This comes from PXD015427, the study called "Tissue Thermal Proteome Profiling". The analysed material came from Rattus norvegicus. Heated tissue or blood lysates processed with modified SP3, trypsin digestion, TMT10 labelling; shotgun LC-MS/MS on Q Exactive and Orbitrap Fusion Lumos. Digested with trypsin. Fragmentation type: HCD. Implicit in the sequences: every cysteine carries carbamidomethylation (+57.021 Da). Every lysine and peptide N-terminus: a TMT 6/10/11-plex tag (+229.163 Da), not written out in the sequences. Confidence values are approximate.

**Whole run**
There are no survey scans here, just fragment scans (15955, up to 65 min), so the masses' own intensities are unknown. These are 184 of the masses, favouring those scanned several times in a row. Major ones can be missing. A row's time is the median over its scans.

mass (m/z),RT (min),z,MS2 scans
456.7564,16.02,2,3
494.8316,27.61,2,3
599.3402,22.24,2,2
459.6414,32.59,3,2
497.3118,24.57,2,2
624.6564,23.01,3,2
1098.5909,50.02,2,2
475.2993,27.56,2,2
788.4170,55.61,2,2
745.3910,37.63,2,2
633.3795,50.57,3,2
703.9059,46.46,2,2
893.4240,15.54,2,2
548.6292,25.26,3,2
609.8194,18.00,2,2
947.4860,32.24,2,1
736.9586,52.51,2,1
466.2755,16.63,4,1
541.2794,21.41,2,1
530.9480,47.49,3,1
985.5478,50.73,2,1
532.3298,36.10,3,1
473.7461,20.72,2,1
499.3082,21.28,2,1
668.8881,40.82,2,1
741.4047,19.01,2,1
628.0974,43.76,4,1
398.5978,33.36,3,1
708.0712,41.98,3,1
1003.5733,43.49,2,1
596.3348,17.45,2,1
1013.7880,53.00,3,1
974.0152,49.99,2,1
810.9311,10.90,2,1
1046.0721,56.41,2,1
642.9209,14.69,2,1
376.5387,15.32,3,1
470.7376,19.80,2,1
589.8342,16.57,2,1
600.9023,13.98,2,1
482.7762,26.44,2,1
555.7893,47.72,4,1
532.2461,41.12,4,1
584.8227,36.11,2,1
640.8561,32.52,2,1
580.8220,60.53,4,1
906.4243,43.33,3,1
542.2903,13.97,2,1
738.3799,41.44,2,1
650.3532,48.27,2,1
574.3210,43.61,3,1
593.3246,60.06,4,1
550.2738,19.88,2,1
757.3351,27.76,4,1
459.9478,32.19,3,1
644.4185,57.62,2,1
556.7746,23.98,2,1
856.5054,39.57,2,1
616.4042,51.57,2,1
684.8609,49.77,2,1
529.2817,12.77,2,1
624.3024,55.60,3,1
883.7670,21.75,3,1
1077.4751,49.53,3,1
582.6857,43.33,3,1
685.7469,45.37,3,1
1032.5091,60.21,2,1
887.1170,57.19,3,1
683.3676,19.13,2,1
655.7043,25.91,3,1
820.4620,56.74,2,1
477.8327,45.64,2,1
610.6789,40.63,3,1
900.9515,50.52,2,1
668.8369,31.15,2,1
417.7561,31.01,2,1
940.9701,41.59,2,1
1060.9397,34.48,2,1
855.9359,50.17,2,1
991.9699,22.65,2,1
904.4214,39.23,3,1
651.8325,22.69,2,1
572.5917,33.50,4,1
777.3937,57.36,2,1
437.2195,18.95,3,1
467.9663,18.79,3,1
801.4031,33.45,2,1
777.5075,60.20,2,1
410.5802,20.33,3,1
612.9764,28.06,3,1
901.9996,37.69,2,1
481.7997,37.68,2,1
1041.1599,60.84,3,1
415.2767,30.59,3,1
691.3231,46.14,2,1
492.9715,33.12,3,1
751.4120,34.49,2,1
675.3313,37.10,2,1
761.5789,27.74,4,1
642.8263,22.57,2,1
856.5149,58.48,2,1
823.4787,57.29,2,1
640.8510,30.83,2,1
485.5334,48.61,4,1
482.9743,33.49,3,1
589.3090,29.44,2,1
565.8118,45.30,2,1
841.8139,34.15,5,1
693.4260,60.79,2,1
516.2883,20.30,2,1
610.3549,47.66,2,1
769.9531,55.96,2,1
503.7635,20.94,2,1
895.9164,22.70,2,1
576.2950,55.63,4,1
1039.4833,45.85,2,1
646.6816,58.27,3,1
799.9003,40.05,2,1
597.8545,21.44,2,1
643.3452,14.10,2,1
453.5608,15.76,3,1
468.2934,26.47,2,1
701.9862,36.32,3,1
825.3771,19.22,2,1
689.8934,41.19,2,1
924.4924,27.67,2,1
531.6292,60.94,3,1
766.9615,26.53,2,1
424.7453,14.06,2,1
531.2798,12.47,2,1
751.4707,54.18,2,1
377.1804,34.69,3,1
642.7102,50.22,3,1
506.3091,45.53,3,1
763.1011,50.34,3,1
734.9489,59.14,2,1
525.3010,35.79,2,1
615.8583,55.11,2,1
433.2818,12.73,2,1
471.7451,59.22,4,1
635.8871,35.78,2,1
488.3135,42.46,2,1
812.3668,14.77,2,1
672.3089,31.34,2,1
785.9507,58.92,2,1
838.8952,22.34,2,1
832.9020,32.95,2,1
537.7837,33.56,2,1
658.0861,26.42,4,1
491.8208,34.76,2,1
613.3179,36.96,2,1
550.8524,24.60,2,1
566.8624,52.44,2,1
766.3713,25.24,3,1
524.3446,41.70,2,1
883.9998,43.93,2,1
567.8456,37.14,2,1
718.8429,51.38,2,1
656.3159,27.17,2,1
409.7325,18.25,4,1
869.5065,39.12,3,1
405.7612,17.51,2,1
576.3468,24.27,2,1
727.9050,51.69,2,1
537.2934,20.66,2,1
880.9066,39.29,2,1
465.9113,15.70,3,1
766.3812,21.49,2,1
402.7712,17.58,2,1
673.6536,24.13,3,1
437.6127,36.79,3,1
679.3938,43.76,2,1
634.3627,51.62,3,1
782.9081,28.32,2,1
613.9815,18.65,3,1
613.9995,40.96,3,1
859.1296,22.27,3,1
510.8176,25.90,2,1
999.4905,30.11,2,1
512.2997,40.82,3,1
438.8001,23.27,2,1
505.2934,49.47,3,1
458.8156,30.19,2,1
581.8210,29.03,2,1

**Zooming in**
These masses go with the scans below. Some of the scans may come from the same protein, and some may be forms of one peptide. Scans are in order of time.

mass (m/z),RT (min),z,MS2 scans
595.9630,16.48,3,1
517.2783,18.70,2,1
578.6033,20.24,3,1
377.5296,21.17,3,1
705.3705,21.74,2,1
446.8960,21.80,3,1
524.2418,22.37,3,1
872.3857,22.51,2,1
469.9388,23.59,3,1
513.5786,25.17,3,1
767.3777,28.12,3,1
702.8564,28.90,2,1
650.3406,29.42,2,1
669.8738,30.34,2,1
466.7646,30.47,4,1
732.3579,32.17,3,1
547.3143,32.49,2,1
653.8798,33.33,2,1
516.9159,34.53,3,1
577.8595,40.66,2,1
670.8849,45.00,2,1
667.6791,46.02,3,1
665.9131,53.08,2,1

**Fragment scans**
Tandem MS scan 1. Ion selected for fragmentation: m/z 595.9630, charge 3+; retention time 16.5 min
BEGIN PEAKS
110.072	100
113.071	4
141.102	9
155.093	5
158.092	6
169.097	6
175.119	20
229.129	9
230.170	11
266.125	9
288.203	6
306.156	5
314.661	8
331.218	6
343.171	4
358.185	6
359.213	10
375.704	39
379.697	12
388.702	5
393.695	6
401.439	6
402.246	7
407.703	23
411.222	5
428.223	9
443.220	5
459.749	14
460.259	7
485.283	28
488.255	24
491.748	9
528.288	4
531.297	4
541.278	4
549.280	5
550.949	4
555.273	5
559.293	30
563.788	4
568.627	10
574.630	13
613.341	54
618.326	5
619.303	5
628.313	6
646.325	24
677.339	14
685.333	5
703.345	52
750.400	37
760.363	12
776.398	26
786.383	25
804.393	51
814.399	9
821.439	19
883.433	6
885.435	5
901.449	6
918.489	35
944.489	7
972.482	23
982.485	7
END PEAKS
Ions assigned: y1 +R = 175.119, y2 +L = 288.203, y3 +N = 402.246, y4 +M(ox) = 549.280, y5 +Q = 677.339, y6 +H = 814.399, y6++ = 407.703, y7 +A = 885.435, y7++ = 443.220, y8 +P = 982.485, y8++ = 491.748, b1 +E = 359.213, b2 +E = 488.255, b3 +A = 559.293, b4 +S = 646.325, b5 +G = 703.345, b6 +T = 804.393, b7 +P = 901.449, b8 +A = 972.482, b9++ +H = 555.273, b10++ +Q = 619.303, y1-NH3 = 158.092, y4-CH4SO = 485.283, y5-CH4SO = 613.341, y6-CH4SO = 750.400, y6-CH4SO++ = 375.704, y7-CH4SO = 821.439, y7-CH4SO++ = 411.222, y8-CH4SO = 918.489, y8-CH4SO++ = 459.749, b3-H2O = 541.278, b4-H2O = 628.313, b5-H2O = 685.333, b6-H2O = 786.383, b7-H2O = 883.433, a1 = 331.218, a2 = 460.259, a3 = 531.297, a4 = 618.326, a6 = 776.398, a8 = 944.489, parent-CH4SO+++ = 574.630, PA-CO internal = 141.102, PA internal = 169.097, HQ internal = 266.125, PAH internal = 306.156, immonium H = 110.072, intact tag = 230.170
Best match: EEASGTPAHQM(ox)NLR 99%

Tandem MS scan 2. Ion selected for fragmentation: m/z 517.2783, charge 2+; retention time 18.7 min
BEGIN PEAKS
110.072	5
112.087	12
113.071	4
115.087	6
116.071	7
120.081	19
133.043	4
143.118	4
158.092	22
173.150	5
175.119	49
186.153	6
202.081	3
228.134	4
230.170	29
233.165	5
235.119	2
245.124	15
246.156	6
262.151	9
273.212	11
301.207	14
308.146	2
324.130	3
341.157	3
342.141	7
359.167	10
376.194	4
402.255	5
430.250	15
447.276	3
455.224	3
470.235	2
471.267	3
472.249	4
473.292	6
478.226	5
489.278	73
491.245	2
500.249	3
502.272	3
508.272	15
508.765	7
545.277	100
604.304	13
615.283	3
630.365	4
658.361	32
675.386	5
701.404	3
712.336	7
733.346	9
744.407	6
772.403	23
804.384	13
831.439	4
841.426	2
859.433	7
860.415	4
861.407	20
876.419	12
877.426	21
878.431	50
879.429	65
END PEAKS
Ions assigned: y1 +R = 175.119, y2 +S = 262.151, y3 +N = 376.194, y4 +I = 489.278, y5 +D = 604.304, y6 +E = 733.346, b1 +A = 301.207, b2 +E = 430.250, b3 +D = 545.277, b4 +I = 658.361, b5 +N = 772.403, b6 +S = 859.433, y1-NH3 = 158.092, y2-NH3 = 245.124, y3-NH3 = 359.167, y4-H2O = 471.267, y4-NH3 = 472.249, b6-H2O = 841.426, a1 = 273.212, a2 = 402.255, a4 = 630.365, a5 = 744.407, a6 = 831.439, parent-H2O++ = 508.272, parent-NH3++ = 508.765, NS internal = 202.081, IN internal = 228.134, immonium R-NH3 = 112.087, intact tag = 230.170
Best match: AEDINSR 90%; AEDLNSR 10%
The sequence fits with Ile and with Leu.

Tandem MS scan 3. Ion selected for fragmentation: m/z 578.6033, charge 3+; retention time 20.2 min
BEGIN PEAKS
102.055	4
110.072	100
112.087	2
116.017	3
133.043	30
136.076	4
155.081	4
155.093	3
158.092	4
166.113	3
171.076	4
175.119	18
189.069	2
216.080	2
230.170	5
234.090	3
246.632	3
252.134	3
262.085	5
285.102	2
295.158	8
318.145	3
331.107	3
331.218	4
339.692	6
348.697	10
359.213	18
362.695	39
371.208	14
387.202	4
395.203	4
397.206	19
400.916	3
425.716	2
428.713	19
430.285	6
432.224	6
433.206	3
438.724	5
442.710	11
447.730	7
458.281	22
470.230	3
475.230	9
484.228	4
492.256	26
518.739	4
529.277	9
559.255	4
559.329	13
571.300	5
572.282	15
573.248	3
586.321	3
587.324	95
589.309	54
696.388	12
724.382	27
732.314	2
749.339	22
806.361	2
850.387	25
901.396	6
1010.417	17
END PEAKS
Ions assigned: y1 +R = 175.119, y3 +GY = 395.203, y4 +P = 492.256, y4++ = 246.632, y5 +P = 589.309, y5++ = 295.158, y6 +C = 749.339, y7 +T = 850.387, y8 +C = 1010.417, b1 +E = 359.213, b2 +V = 458.281, b3 +E = 587.324, b4 +H = 724.382, b4++ = 362.695, b5++ +C = 442.710, b7++ +TC = 573.248, y1-NH3 = 158.092, y4-NH3 = 475.230, y5-NH3 = 572.282, y6-NH3 = 732.314, b6-H2O++ = 484.228, a1 = 331.218, a2 = 430.285, a3 = 559.329, a4 = 696.388, PG internal = 155.081, CT-CO internal = 234.090, PPG internal = 252.134, CT internal = 262.085, PGY internal = 318.145, immonium E = 102.055, immonium H = 110.072, immonium R-NH3 = 112.087, immonium C(cam) = 133.043, immonium Y = 136.076, intact tag = 230.170
Best match: EVEHCTCPPGYR 99%

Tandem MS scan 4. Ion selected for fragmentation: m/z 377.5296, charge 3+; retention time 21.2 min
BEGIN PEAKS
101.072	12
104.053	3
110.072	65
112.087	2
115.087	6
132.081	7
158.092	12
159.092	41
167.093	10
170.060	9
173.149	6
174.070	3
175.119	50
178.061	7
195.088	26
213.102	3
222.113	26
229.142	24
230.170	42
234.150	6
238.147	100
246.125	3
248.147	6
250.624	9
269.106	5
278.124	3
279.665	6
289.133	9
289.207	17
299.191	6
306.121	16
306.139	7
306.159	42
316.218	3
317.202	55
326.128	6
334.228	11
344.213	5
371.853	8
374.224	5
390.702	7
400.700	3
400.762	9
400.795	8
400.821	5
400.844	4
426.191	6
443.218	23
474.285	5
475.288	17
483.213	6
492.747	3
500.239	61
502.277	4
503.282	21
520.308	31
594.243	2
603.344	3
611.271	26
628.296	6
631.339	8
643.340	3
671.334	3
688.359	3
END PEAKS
Ions assigned: y1 +R = 175.119, y2 +M = 306.159, y3 +H = 443.218, y3++ = 222.113, y4 +G = 500.239, y4++ = 250.624, y5 +Q = 628.296, b1 +S = 317.202, b2 +W = 503.282, b3 +Q = 631.339, b4 +G = 688.359, y1-NH3 = 158.092, y2-NH3 = 289.133, y3-NH3 = 426.191, y4-NH3 = 483.213, y5-NH3 = 611.271, y5-NH3++ = 306.139, b4-NH3 = 671.334, a1 = 289.207, a2 = 475.288, a3 = 603.344, parent-NH3+++ = 371.853, GH-CO internal = 167.093, GH internal = 195.088, HM internal = 269.106, GHM internal = 326.128, immonium Q = 101.072, immonium M = 104.053, immonium H = 110.072, immonium R-NH3 = 112.087, immonium W = 159.092, intact tag = 230.170
Best match: SWQGHMR 99%

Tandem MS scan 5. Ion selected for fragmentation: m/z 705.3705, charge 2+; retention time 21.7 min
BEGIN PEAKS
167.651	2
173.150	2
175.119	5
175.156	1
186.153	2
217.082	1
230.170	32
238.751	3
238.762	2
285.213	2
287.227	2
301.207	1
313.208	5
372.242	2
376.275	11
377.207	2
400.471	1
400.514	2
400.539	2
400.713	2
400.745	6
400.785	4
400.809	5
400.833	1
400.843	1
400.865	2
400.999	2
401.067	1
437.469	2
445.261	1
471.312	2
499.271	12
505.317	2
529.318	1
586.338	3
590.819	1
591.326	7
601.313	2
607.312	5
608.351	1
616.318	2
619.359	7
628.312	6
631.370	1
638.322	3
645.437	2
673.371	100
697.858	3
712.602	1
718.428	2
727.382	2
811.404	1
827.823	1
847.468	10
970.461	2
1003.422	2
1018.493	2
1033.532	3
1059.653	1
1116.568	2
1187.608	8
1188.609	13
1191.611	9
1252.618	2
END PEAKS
Ions assigned: y1 +K = 376.275, y2 +E = 505.317, y3 +N = 619.359, y4 +V = 718.428, y5 +E = 847.468, y7 +AD = 1033.532, b1 +M(ox) = 377.207, b3-CH4SO = 499.271, b4-CH4SO = 628.312, b5-CH4SO = 727.382, b7-CH4SO = 970.461, parent-CH4SO++ = 673.371, intact tag = 230.170
Best match: M(ox)ADEVNEK 90%

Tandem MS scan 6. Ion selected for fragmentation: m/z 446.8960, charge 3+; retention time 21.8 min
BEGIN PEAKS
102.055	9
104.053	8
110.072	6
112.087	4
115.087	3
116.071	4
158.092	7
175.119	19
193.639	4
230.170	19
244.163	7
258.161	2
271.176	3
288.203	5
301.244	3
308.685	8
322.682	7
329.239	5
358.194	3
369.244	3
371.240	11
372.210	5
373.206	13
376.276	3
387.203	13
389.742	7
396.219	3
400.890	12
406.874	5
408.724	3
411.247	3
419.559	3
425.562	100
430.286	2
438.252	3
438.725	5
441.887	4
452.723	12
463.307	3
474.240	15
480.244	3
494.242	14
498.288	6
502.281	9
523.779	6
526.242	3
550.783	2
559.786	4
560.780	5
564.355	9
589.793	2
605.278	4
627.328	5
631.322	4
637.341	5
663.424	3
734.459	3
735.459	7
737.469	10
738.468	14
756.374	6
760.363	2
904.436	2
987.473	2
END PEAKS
Ions assigned: y1 +R = 175.119, y2 +I = 288.203, b1++ +R = 193.639, b2++ +E = 258.161, b3++ +E = 322.682, b4++ +E = 387.203, b5 +M = 904.436, b5++ = 452.723, b6++ +M(ox) = 526.242, y1-NH3 = 158.092, y2-NH3 = 271.176, y3-CH4SO = 371.240, y4-CH4SO = 502.281, y5-CH4SO = 631.322, y6-CH4SO = 760.363, b2-NH3 = 498.288, b3-NH3 = 627.328, b4-NH3 = 756.374, b6-CH4SO = 987.473, parent-CH4SO+++ = 425.562, immonium E = 102.055, immonium M = 104.053, immonium R-NH3 = 112.087, intact tag = 230.170
Best match: REEEMM(ox)IR 95%

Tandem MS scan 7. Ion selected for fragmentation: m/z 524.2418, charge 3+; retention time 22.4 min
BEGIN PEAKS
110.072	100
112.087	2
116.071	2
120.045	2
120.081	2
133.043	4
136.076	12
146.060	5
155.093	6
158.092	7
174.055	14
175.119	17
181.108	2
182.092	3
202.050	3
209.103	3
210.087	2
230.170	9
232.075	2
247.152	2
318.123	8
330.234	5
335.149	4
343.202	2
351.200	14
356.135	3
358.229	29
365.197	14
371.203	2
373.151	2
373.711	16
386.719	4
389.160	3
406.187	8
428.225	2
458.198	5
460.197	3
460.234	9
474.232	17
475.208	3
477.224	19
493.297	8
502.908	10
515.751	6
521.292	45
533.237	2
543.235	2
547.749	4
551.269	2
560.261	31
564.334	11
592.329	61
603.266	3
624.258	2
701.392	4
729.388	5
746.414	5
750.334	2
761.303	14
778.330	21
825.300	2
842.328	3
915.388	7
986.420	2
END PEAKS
Ions assigned: y1 +R = 175.119, y2 +C = 335.149, y3 +A = 406.187, y4 +A = 477.224, y5 +M(ox) = 624.258, y6 +W(diox) = 842.328, b1 +Q = 358.229, b2 +Y = 521.292, b3 +A = 592.329, b4 +H = 729.388, b4++ = 365.197, b5++ +W(diox) = 474.232, b6++ +M(ox) = 547.749, y1-NH3 = 158.092, y2-NH3 = 318.123, y3-NH3 = 389.160, y4-NH3 = 460.197, y5-CH4SO = 560.261, y6-CH4SO = 778.330, y6-NH3 = 825.300, y7-CH4SO = 915.388, y8-CH4SO = 986.420, a1 = 330.234, a2 = 493.297, a3 = 564.334, a4 = 701.392, parent-CH4SO+++ = 502.908, AH-CO internal = 181.108, AH internal = 209.103, AC internal = 232.075, HW(diox) internal = 356.135, immonium H = 110.072, immonium R-NH3 = 112.087, immonium C(cam) = 133.043, immonium Y = 136.076, intact tag = 230.170
Best match: QYAHW(diox)M(ox)AACR 90%

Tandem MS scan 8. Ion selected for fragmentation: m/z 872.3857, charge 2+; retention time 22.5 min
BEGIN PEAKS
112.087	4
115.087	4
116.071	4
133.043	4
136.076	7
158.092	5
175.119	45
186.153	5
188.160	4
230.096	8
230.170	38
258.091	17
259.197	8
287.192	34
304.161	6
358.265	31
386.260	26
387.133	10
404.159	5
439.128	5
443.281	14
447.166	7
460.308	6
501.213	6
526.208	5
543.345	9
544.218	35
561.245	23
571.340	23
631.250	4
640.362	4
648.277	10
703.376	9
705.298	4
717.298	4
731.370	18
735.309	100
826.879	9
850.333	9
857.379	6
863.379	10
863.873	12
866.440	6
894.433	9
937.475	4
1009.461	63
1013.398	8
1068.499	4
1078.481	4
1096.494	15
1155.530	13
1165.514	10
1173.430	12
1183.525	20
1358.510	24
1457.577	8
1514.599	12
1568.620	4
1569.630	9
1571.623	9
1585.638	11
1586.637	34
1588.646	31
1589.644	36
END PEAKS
Ions assigned: y1 +R = 175.119, y2 +E = 304.161, y4 +PC = 561.245, y5 +S = 648.277, y6 +S = 735.309, y7 +D = 850.333, y8 +Y = 1013.398, y9 +C = 1173.430, y11 +GQ = 1358.510, y12 +V = 1457.577, b1 +G = 287.192, b2 +V = 386.260, b3 +G = 443.281, b4 +Q = 571.340, b5 +C = 731.370, b6 +Y = 894.433, b7 +D = 1009.461, b8 +S = 1096.494, b9 +S = 1183.525, y1-NH3 = 158.092, y3-NH3 = 447.166, y4-NH3 = 544.218, y5-NH3 = 631.250, y6-H2O = 717.298, b8-H2O = 1078.481, b9-H2O = 1165.514, a1 = 259.197, a2 = 358.265, a4 = 543.345, a5 = 703.376, a6 = 866.440, a8 = 1068.499, a9 = 1155.530, parent-H2O++ = 863.379, parent-NH3++ = 863.873, PC-CO internal = 230.096, PC internal = 258.091, PCE internal = 387.133, CYD internal = 439.128, immonium R-NH3 = 112.087, immonium C(cam) = 133.043, immonium Y = 136.076, intact tag = 230.170
Best match: GVGQCYDSSPCER 99%

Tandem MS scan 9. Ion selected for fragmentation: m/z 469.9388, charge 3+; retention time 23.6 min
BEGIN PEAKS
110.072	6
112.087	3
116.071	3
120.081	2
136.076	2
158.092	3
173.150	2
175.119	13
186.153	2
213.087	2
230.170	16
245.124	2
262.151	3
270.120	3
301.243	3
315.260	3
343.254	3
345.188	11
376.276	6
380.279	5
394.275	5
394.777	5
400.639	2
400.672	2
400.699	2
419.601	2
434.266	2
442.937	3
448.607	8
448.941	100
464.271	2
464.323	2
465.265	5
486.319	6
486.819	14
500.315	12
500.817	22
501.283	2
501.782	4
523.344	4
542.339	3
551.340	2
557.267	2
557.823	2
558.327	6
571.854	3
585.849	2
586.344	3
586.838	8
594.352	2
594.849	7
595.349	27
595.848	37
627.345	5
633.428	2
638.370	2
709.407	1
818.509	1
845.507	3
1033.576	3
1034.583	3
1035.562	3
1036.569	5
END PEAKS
Ions assigned: y1 +R = 175.119, y2 +S = 262.151, b1 +I = 343.254, b3++ +SK = 394.275, b5++ +PD = 500.315, y1-NH3 = 158.092, y2-NH3 = 245.124, y3-CH4SO = 345.188, y5-CH4SO = 557.267, a1 = 315.260, parent-CH4SO+++ = 448.607, immonium R-NH3 = 112.087, intact tag = 230.170, b3++ M+1 = 394.777
Best match: ISKPDM(ox)SR 90%

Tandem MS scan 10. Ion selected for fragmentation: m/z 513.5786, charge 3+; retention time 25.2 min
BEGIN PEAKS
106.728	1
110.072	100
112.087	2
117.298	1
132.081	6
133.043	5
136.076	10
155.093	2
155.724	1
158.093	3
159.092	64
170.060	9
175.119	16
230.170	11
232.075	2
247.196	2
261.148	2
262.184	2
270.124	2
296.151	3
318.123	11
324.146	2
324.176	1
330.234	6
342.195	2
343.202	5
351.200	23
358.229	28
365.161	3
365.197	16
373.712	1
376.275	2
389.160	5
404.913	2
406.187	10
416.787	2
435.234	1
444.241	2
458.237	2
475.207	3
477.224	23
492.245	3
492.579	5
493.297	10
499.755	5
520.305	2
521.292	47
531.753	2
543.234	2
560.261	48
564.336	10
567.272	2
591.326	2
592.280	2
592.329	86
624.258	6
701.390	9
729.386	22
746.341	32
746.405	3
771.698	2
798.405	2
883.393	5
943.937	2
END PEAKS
Against scan 7, the neutral mass is about 31.99 Da lighter. Recurring here: that scan's b2, b3, b4, b4++, y1, y3, y4 and y5. Shifted by that mass, divided by the ion's charge: scan 7's b5++ to 458.237, b6++ to 531.753.
Ions assigned: y1 +R = 175.119, y3 +AC = 406.187, y4 +A = 477.224, y5 +M(ox) = 624.258, b1 +Q = 358.229, b2 +Y = 521.292, b3 +A = 592.329, b4 +H = 729.386, b4++ = 365.197, b5++ +W = 458.237, b6++ +M(ox) = 531.753, b7++ +A = 567.272, y1-NH3 = 158.093, y2-NH3 = 318.123, y3-NH3 = 389.160, y5-CH4SO = 560.261, y6-CH4SO = 746.341, y7-CH4SO = 883.393, a1 = 330.234, a2 = 493.297, a3 = 564.336, a4 = 701.390, parent-CH4SO+++ = 492.245, AC internal = 232.075, HW-CO internal = 296.151, HW internal = 324.146, immonium H = 110.072, immonium R-NH3 = 112.087, immonium C(cam) = 133.043, immonium Y = 136.076, immonium W = 159.092, intact tag = 230.170
Best match: QYAHWM(ox)AACR 99%

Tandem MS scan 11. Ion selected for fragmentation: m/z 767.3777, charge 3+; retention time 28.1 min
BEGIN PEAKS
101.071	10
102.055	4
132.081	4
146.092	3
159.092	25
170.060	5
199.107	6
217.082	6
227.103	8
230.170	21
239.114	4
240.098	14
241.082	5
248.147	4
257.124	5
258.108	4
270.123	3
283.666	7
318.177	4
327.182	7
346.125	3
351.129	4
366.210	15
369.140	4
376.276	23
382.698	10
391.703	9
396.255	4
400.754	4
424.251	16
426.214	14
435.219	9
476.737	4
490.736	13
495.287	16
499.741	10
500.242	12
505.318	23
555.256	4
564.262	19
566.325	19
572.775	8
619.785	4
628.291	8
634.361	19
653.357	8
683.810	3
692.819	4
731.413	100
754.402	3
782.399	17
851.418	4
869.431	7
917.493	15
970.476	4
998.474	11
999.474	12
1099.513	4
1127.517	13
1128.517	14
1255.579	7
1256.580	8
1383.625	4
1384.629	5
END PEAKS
Ions assigned: y1 +K = 376.276, y2 +E = 505.318, y3 +E = 634.361, y4 +P = 731.413, y4++ = 366.210, y5 +W = 917.493, b2 +GH = 424.251, b3 +A = 495.287, b3++ = 248.147, b4 +A = 566.325, b4++ = 283.666, b5 +S = 653.357, b5++ = 327.182, b6 +E = 782.399, b6++ = 391.703, b7 +S = 869.431, b7++ = 435.219, b8 +E = 998.474, b8++ = 499.741, b9 +E = 1127.517, b9++ = 564.262, b10 +Q = 1255.579, b10++ = 628.291, b11 +Q = 1383.625, b5-H2O++ = 318.177, b6-H2O++ = 382.698, b7-H2O = 851.418, b7-H2O++ = 426.214, b8-H2O++ = 490.736, b9-H2O++ = 555.256, b11-NH3++ = 683.810, a2 = 396.255, a6 = 754.402, a8 = 970.476, PE-CO internal = 199.107, SE internal = 217.082, PE internal = 227.103, EQ-H2O internal = 240.098, QQ internal = 257.124, EQ internal = 258.108, ESE internal = 346.125, immonium Q = 101.071, immonium E = 102.055, immonium W = 159.092, intact tag = 230.170, b8++ M+1 = 500.242, b8 M+1 = 999.474, b9 M+1 = 1128.517, b10 M+1 = 1256.580, b11 M+1 = 1384.629
Best match: GHAASESEEQQWPEEK 99%

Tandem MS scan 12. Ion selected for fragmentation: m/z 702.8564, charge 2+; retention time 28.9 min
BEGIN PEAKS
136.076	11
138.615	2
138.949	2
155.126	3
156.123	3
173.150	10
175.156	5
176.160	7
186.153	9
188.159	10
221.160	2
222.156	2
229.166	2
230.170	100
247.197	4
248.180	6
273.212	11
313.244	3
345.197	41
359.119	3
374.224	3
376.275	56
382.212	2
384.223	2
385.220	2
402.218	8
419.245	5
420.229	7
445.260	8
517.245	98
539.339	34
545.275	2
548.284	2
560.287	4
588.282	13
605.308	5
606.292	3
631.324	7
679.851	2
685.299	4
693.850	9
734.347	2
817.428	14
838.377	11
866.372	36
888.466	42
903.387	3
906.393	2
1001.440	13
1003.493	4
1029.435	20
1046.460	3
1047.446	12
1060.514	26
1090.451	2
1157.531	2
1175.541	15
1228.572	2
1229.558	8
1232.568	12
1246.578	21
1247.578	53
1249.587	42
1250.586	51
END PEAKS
Ions assigned: y1 +K = 376.275, y2 +Y = 539.339, y4 +DY = 817.428, y5 +A = 888.466, y6 +D = 1003.493, y7 +G = 1060.514, b1 +D = 345.197, b2 +G = 402.218, b3 +D = 517.245, b4 +A = 588.282, b6 +DY = 866.372, b7 +Y = 1029.435, b5-H2O = 685.299, a2 = 374.224, a4 = 560.287, a6 = 838.377, a7 = 1001.440, parent-H2O++ = 693.850, GDAD internal = 359.119, immonium Y = 136.076, intact tag = 230.170
Best match: DGDADYYK 99%

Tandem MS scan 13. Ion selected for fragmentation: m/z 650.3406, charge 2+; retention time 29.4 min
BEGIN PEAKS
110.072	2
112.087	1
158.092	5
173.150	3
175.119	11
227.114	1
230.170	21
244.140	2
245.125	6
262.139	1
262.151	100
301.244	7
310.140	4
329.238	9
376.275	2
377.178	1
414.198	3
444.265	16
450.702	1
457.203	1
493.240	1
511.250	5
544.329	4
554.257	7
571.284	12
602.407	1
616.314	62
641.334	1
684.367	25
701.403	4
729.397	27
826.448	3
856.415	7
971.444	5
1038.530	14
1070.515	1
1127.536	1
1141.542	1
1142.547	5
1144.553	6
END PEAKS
Ions assigned: y1 +R = 175.119, y2 +S = 262.151, y3 +D = 377.178, y5 +PP = 571.284, y6 +L = 684.367, y8 +GD = 856.415, y9 +D = 971.444, b1 +V = 329.238, b2 +D = 444.265, b4 +GD = 616.314, b5 +L = 729.397, b6 +P = 826.448, b8 +PD = 1038.530, y1-NH3 = 158.092, y2-H2O = 244.140, y2-NH3 = 245.125, y4-NH3 = 457.203, y5-NH3 = 554.257, a1 = 301.244, a5 = 701.403, parent-H2O++ = 641.334, PPD internal = 310.140, immonium R-NH3 = 112.087, intact tag = 230.170
Best match: VDGDLPPDSR 99%

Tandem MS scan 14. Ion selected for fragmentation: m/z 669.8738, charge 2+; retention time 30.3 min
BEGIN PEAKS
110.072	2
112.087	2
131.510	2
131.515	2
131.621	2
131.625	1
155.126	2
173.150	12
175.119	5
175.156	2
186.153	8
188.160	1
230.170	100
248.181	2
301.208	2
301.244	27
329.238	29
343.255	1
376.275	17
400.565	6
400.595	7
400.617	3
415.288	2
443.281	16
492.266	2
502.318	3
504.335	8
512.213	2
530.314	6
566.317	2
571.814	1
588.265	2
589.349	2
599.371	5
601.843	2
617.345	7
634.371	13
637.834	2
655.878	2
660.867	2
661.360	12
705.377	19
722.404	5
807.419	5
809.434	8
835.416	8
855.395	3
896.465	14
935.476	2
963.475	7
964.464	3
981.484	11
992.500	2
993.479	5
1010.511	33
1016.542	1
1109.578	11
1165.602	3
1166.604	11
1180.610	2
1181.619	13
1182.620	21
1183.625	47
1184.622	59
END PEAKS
Ions assigned: y1 +K = 376.275, y2 +Q = 504.335, y3 +W(diox) = 722.404, y4 +S = 809.434, y5 +S = 896.465, y6 +N = 1010.511, b1 +V = 329.238, b2 +N = 443.281, b3 +S = 530.314, b4 +S = 617.345, b5 +W(diox) = 835.416, b6 +Q = 963.475, y3-NH3 = 705.377, y6-H2O = 992.500, y6-NH3 = 993.479, a1 = 301.244, a2 = 415.288, a3 = 502.318, a4 = 589.349, a5 = 807.419, a6 = 935.476, parent-H2O++ = 660.867, parent-NH3++ = 661.360, intact tag = 230.170
Best match: VNSSW(diox)QK 90%

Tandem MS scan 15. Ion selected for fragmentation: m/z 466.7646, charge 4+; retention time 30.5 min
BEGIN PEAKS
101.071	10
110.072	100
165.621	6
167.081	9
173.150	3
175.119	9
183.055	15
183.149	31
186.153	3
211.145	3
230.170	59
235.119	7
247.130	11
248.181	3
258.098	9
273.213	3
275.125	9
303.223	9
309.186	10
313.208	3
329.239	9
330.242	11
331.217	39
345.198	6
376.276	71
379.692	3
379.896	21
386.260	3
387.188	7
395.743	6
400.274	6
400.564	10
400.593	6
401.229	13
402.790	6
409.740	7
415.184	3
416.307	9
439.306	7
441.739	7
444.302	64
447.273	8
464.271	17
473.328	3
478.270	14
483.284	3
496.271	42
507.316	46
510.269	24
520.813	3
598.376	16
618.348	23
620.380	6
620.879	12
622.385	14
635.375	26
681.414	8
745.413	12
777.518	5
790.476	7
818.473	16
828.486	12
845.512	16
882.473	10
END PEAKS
Ions assigned: y1 +K = 376.276, y2 +M = 507.316, y3 +Q = 635.375, y5 +PI = 845.512, b1 +T = 331.217, b2 +L = 444.302, b4 +PG = 598.376, b5 +M(ox) = 745.413, b6 +H = 882.473, b6++ = 441.739, b7++ +H = 510.269, y3-NH3 = 618.348, y5-NH3 = 828.486, b5-CH4SO = 681.414, b6-CH4SO = 818.473, a1 = 303.223, a2 = 416.307, LP-CO internal = 183.149, LP internal = 211.145, HP internal = 235.119, HH-CO internal = 247.130, HH internal = 275.125, immonium Q = 101.071, immonium H = 110.072, intact tag = 230.170
Best match: TLPGM(ox)HHPIQMK 90%; TLP(ox)GMHHPIQMK 5%
Localization is not certain.

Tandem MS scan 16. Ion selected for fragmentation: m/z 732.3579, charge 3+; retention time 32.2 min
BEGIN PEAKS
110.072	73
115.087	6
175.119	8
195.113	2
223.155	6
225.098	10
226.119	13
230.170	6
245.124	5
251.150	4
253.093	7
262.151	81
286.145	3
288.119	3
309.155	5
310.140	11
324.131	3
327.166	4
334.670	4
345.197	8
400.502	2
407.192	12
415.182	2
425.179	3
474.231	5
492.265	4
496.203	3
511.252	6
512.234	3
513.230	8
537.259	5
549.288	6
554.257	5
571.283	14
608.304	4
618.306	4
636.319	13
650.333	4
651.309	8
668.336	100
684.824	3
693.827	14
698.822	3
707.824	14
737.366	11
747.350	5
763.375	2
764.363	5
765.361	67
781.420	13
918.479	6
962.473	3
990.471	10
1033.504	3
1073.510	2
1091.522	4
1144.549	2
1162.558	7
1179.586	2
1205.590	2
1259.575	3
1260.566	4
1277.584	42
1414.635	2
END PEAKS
Ions assigned: y1 +R = 175.119, y2 +S = 262.151, y4 +PD = 474.231, y5 +P = 571.283, y5++ = 286.145, y6 +P = 668.336, y6++ = 334.670, y7 +L = 781.420, y8 +H = 918.479, y9 +D = 1033.504, y11 +TA = 1205.590, b1 +D = 345.197, b2 +F = 492.265, b3 +G = 549.288, b4 +S = 636.319, b5 +E = 765.361, b7 +PQ = 990.471, b8 +T = 1091.522, b9 +A = 1162.558, b10 +D = 1277.584, b11 +H = 1414.635, b11++ = 707.824, b12++ +L = 764.363, y2-NH3 = 245.124, y5-NH3 = 554.257, y6-NH3 = 651.309, b4-H2O = 618.306, b5-H2O = 747.350, b8-H2O = 1073.510, b9-H2O = 1144.549, b10-H2O = 1259.575, b10-NH3 = 1260.566, b11-H2O++ = 698.822, a5 = 737.366, a7 = 962.473, PP internal = 195.113, HL-CO internal = 223.155, DH-CO internal = 225.098, PQ internal = 226.119, HL internal = 251.150, DH internal = 253.093, TAD internal = 288.119, PQT-H2O internal = 309.155, PPD internal = 310.140, ADH internal = 324.131, PQT internal = 327.166, PPPD internal = 407.192, TADH internal = 425.179, PQTAD internal = 513.230, immonium H = 110.072, intact tag = 230.170
Best match: DFGSEPQTADHLPPPDSR 99%

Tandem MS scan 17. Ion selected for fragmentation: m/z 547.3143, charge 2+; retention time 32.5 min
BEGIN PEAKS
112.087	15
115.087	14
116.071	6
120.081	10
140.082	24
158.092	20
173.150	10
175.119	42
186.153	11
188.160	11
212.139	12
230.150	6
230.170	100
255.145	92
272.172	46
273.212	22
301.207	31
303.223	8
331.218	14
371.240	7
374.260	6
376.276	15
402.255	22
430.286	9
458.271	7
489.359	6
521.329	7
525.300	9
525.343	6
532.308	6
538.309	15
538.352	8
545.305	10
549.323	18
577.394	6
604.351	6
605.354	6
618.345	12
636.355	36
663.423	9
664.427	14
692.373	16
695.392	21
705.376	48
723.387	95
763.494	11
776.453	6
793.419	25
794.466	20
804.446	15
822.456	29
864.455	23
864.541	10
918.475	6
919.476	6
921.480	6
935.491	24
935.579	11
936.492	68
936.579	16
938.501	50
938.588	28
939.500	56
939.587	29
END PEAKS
Ions assigned: y1 +R = 175.119, y2 +P = 272.172, y3 +V = 371.240, y4 +S = 458.271, y5 +S = 545.305, y6 +F = 692.373, y7 +T = 793.419, b1 +A = 301.207, b2 +T = 402.255, b3 +F = 549.323, b4 +S = 636.355, b5 +S = 723.387, b6 +V = 822.456, y1-NH3 = 158.092, y2-NH3 = 255.145, b4-H2O = 618.345, b5-H2O = 705.376, b6-H2O = 804.446, a1 = 273.212, a2 = 374.260, a3 = 521.329, a5 = 695.392, a6 = 794.466, parent-H2O++ = 538.309, immonium R-NH3 = 112.087, immonium F = 120.081, intact tag = 230.170
Best match: ATFSSVPR 99%

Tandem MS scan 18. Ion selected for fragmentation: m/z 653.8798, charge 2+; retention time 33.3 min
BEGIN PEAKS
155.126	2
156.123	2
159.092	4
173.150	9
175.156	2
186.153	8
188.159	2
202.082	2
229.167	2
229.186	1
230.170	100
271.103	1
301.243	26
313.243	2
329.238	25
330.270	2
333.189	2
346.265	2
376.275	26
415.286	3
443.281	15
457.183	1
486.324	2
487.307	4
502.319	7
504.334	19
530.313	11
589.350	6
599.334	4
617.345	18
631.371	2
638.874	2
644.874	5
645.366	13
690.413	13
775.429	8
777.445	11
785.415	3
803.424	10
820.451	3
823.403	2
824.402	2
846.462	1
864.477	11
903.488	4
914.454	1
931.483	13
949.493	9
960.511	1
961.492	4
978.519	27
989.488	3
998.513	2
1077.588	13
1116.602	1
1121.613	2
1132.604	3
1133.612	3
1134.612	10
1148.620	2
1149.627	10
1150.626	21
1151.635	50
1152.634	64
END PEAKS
Relative to scan 14, this peptide measures about 31.99 Da lighter. The peaks in common include that scan's b1, b2, b3, b4, y1 and y2. Moved by the same mass: scan 14's b5 to 803.424, b6 to 931.483, y3 to 690.413, y4 to 777.445, y5 to 864.477.
Ions assigned: y1 +K = 376.275, y2 +Q = 504.334, y3 +W = 690.413, y4 +S = 777.445, y5 +S = 864.477, y6 +N = 978.519, b1 +V = 329.238, b2 +N = 443.281, b3 +S = 530.313, b4 +S = 617.345, b5 +W = 803.424, b6 +Q = 931.483, y2-H2O = 486.324, y2-NH3 = 487.307, y5-H2O = 846.462, y6-H2O = 960.511, y6-NH3 = 961.492, b4-H2O = 599.334, b5-H2O = 785.415, b6-NH3 = 914.454, a1 = 301.243, a2 = 415.286, a3 = 502.319, a4 = 589.350, a5 = 775.429, a6 = 903.488, parent-H2O++ = 644.874, parent-NH3++ = 645.366, NS internal = 202.082, immonium W = 159.092, intact tag = 230.170
Best match: VNSSWQK 99%

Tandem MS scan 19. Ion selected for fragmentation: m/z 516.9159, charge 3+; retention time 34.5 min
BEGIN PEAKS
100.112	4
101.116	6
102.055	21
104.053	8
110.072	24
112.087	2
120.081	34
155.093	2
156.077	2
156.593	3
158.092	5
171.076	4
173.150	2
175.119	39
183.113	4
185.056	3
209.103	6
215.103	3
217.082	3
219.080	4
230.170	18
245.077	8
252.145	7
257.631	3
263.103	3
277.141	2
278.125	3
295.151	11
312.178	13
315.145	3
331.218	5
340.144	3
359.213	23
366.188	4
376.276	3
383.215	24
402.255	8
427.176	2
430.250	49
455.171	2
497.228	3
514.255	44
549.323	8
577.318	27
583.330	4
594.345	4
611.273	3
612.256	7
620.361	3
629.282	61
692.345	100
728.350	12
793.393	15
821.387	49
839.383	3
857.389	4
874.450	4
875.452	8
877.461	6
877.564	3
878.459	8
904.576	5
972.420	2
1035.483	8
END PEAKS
Ions assigned: y1 +R = 175.119, y2 +H = 312.178, y2++ = 156.593, y3 +A = 383.215, y4 +M = 514.255, y4++ = 257.631, y5 +D = 629.282, y5++ = 315.145, y6 +V = 728.350, y7 +E = 857.389, y8 +D = 972.420, b1 +E = 359.213, b2 +A = 430.250, b3 +F = 577.318, b4 +D = 692.345, b5 +E = 821.387, b7 +VD = 1035.483, y1-NH3 = 158.092, y2-NH3 = 295.151, y3-NH3 = 366.188, y4-NH3 = 497.228, y5-H2O = 611.273, y5-NH3 = 612.256, y7-H2O = 839.383, a1 = 331.218, a2 = 402.255, a3 = 549.323, a5 = 793.393, AH internal = 209.103, VD internal = 215.103, DE-CO internal = 217.082, DE internal = 245.077, FD internal = 263.103, MAH internal = 340.144, DMAH internal = 455.171, immonium E = 102.055, immonium M = 104.053, immonium H = 110.072, immonium R-NH3 = 112.087, immonium F = 120.081, intact tag = 230.170
Best match: EAFDEVDMAHR 99%

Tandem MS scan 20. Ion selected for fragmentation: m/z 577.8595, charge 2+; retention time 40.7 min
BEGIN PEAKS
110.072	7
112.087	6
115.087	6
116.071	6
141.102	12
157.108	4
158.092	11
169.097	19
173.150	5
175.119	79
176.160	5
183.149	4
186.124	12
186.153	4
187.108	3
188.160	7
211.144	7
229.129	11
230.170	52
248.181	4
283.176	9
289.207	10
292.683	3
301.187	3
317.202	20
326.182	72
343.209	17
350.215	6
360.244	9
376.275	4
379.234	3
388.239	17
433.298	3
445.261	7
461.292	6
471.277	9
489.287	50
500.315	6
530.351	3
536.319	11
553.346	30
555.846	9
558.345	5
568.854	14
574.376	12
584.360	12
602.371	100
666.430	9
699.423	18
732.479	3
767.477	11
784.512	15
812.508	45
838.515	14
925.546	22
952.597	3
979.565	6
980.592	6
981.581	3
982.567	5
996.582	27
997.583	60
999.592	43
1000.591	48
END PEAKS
Ions assigned: y1 +R = 175.119, y3 +PA = 343.209, y5 +PL = 553.346, y6 +L = 666.430, y7 +T = 767.477, y8 +A = 838.515, b1 +S = 317.202, b2 +A = 388.239, b3 +T = 489.287, b4 +L = 602.371, b5 +P = 699.423, b6 +L = 812.508, b8 +PA = 980.592, y1-H2O = 157.108, y1-NH3 = 158.092, y2-NH3 = 229.129, y3-NH3 = 326.182, y5-NH3 = 536.319, b3-H2O = 471.277, b4-H2O = 584.360, a1 = 289.207, a2 = 360.244, a3 = 461.292, a4 = 574.376, a6 = 784.512, a8 = 952.597, parent-H2O++ = 568.854, PA-CO internal = 141.102, PA internal = 169.097, LP-CO internal = 183.149, LP internal = 211.144, PLPA internal = 379.234, immonium R-NH3 = 112.087, intact tag = 230.170
Best match: SATLPLPAR 99%

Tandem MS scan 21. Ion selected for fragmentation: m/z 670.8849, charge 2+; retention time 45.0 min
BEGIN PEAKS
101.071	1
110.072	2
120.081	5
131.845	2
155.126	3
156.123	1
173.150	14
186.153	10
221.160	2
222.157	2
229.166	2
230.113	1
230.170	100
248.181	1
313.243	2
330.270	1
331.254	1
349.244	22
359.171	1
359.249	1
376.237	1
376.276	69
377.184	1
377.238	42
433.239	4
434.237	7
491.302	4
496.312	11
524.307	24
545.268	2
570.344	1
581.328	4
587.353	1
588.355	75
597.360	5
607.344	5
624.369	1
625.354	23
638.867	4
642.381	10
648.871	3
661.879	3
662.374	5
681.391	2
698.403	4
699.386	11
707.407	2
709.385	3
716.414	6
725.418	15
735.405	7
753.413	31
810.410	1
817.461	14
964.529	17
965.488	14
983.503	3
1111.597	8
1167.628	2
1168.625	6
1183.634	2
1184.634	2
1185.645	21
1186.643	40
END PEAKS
Ions assigned: y1 +K = 376.276, y2 +D = 491.302, y3 +P = 588.355, y4 +Q = 716.414, y5 +T = 817.461, y6 +F = 964.529, b1 +F = 377.238, b2 +F = 524.307, b3 +T = 625.354, b4 +Q = 753.413, b6 +PD = 965.488, y1-NH3 = 359.249, y3-H2O = 570.344, y4-H2O = 698.403, y4-NH3 = 699.386, b3-H2O = 607.344, b4-H2O = 735.405, a1 = 349.244, a2 = 496.312, a3 = 597.360, a4 = 725.418, parent-H2O++ = 661.879, parent-NH3++ = 662.374, TQ internal = 230.113, FTQ-H2O internal = 359.171, FTQ internal = 377.184, immonium Q = 101.071, immonium F = 120.081, intact tag = 230.170
Best match: FFTQPDK 99%

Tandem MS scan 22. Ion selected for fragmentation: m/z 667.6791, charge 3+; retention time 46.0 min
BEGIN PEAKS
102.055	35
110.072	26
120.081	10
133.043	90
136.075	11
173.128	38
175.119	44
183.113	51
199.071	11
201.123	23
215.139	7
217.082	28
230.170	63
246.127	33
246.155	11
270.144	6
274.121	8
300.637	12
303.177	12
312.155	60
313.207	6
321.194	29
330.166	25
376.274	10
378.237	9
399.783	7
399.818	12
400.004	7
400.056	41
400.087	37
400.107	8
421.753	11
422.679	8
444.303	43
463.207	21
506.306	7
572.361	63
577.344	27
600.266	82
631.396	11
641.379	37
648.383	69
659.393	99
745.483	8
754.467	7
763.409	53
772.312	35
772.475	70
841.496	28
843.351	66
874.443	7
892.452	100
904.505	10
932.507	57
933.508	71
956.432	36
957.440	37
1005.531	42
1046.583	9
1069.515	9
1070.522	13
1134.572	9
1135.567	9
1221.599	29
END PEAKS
Ions assigned: y1 +R = 175.119, y2 +Q = 303.177, y3 +C = 463.207, y4 +H = 600.266, y4++ = 300.637, y6 +GD = 772.312, y7 +A = 843.351, y8 +L = 956.432, y9 +I = 1069.515, b2 +TL = 444.303, b3 +Q = 572.361, b4 +S = 659.393, b5 +I = 772.475, b6 +C = 932.507, b4-H2O = 641.379, b5-H2O = 754.467, a4 = 631.396, a6 = 904.505, immonium H = 110.072, immonium C(cam) = 133.043, intact tag = 230.170, y8 M+1 = 957.440
Best match: TLQSICILAGDHCQR 99%

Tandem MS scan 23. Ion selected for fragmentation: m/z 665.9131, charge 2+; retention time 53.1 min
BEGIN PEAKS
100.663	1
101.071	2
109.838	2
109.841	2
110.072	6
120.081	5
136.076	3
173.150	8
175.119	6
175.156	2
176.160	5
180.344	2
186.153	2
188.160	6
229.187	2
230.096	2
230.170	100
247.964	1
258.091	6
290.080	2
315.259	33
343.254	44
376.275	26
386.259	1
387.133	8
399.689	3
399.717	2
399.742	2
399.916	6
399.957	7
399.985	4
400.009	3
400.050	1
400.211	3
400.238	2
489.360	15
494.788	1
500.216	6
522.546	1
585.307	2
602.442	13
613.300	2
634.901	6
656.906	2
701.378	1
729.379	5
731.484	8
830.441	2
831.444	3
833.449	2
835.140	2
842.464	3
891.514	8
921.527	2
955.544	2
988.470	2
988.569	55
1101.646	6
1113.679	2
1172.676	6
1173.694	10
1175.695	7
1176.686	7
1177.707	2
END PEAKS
Ions assigned: y1 +K = 376.275, y2 +L = 489.360, y3 +L = 602.442, y4 +E = 731.484, y5 +C = 891.514, y6 +P = 988.569, y6++ = 494.788, b1 +L = 343.254, b4 +PCE = 729.379, b5 +L = 842.464, b6 +L = 955.544, a1 = 315.259, parent-H2O++ = 656.906, PC-CO internal = 230.096, PC internal = 258.091, CE internal = 290.080, PCE internal = 387.133, PCEL internal = 500.216, PCELL internal = 613.300, intact tag = 230.170
Best match: LPCELLK 99%

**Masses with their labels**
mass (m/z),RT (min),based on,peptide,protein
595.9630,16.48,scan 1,EEASGTPAHQM(ox)NLR,Fermt2
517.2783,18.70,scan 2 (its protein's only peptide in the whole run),AEDINSR,Dnah10 (rests on one peptide)
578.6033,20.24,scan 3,EVEHCTCPPGYR,Hspg2
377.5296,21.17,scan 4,SWQGHMR,Ylpm1
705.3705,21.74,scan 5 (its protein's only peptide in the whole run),M(ox)ADEVNEK,Cav1 (rests on one peptide)
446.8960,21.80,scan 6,REEEMM(ox)IR,Sfpq
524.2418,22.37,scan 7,QYAHW(diox)M(ox)AACR,Fermt2
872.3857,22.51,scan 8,GVGQCYDSSPCER,Hspg2
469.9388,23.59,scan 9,ISKPDM(ox)SR,Pds5b
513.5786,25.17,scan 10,QYAHWM(ox)AACR,Fermt2
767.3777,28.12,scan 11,GHAASESEEQQWPEEK,Pds5b
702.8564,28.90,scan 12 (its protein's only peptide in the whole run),DGDADYYK,RT1.Alu (rests on one peptide)
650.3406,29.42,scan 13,VDGDLPPDSR,Hspg2
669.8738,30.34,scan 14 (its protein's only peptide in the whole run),VNSSW(diox)QK,Plpbp (rests on one peptide)
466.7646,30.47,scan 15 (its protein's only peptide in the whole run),TLPGM(ox)HHPIQMK (site uncertain),Celf2 (rests on one peptide)
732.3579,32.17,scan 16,DFGSEPQTADHLPPPDSR,Ylpm1
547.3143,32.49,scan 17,ATFSSVPR,Hspg2
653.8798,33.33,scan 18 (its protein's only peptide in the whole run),VNSSWQK,Plpbp (rests on one peptide)
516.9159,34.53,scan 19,EAFDEVDMAHR,Adprs
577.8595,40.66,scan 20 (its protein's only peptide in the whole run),SATLPLPAR,RCG57450 (A6JH59) (rests on one peptide)
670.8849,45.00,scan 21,FFTQPDK,Pds5b
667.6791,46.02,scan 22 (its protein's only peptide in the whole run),TLQSICILAGDHCQR,Btaf1 (rests on one peptide)
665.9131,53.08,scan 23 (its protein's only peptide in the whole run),LPCELLK,Zfyve16 (rests on one peptide)

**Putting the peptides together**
- Scans 1, 7 and 10: 2 peptides of FERM domain containing kindlin 2 (Fermt2, A0A8I6G699). These scans cover residues 658-671 and 710-719 of its 927 residues.
- Scans 3, 8, 13 and 17: 4 peptides of Heparan sulfate proteoglycan 2 (Hspg2, F1LTJ5). These scans cover residues 1138-1149, 1511-1518, 3623-3632 and 4116-4128 of its 4408 residues.
- Scans 4 and 16: 2 peptides of YLP motif-containing protein 1 (Ylpm1, A0A0G2JYQ3). These scans cover residues 483-489 and 1458-1475 of its 2131 residues.
- Scans 9, 11 and 21: 3 peptides of Sister chromatid cohesion protein PDS5 homolog B (Pds5b, Q6TRW4). These scans cover residues 870-877, 1097-1103 and 1253-1268 of its 1447 residues.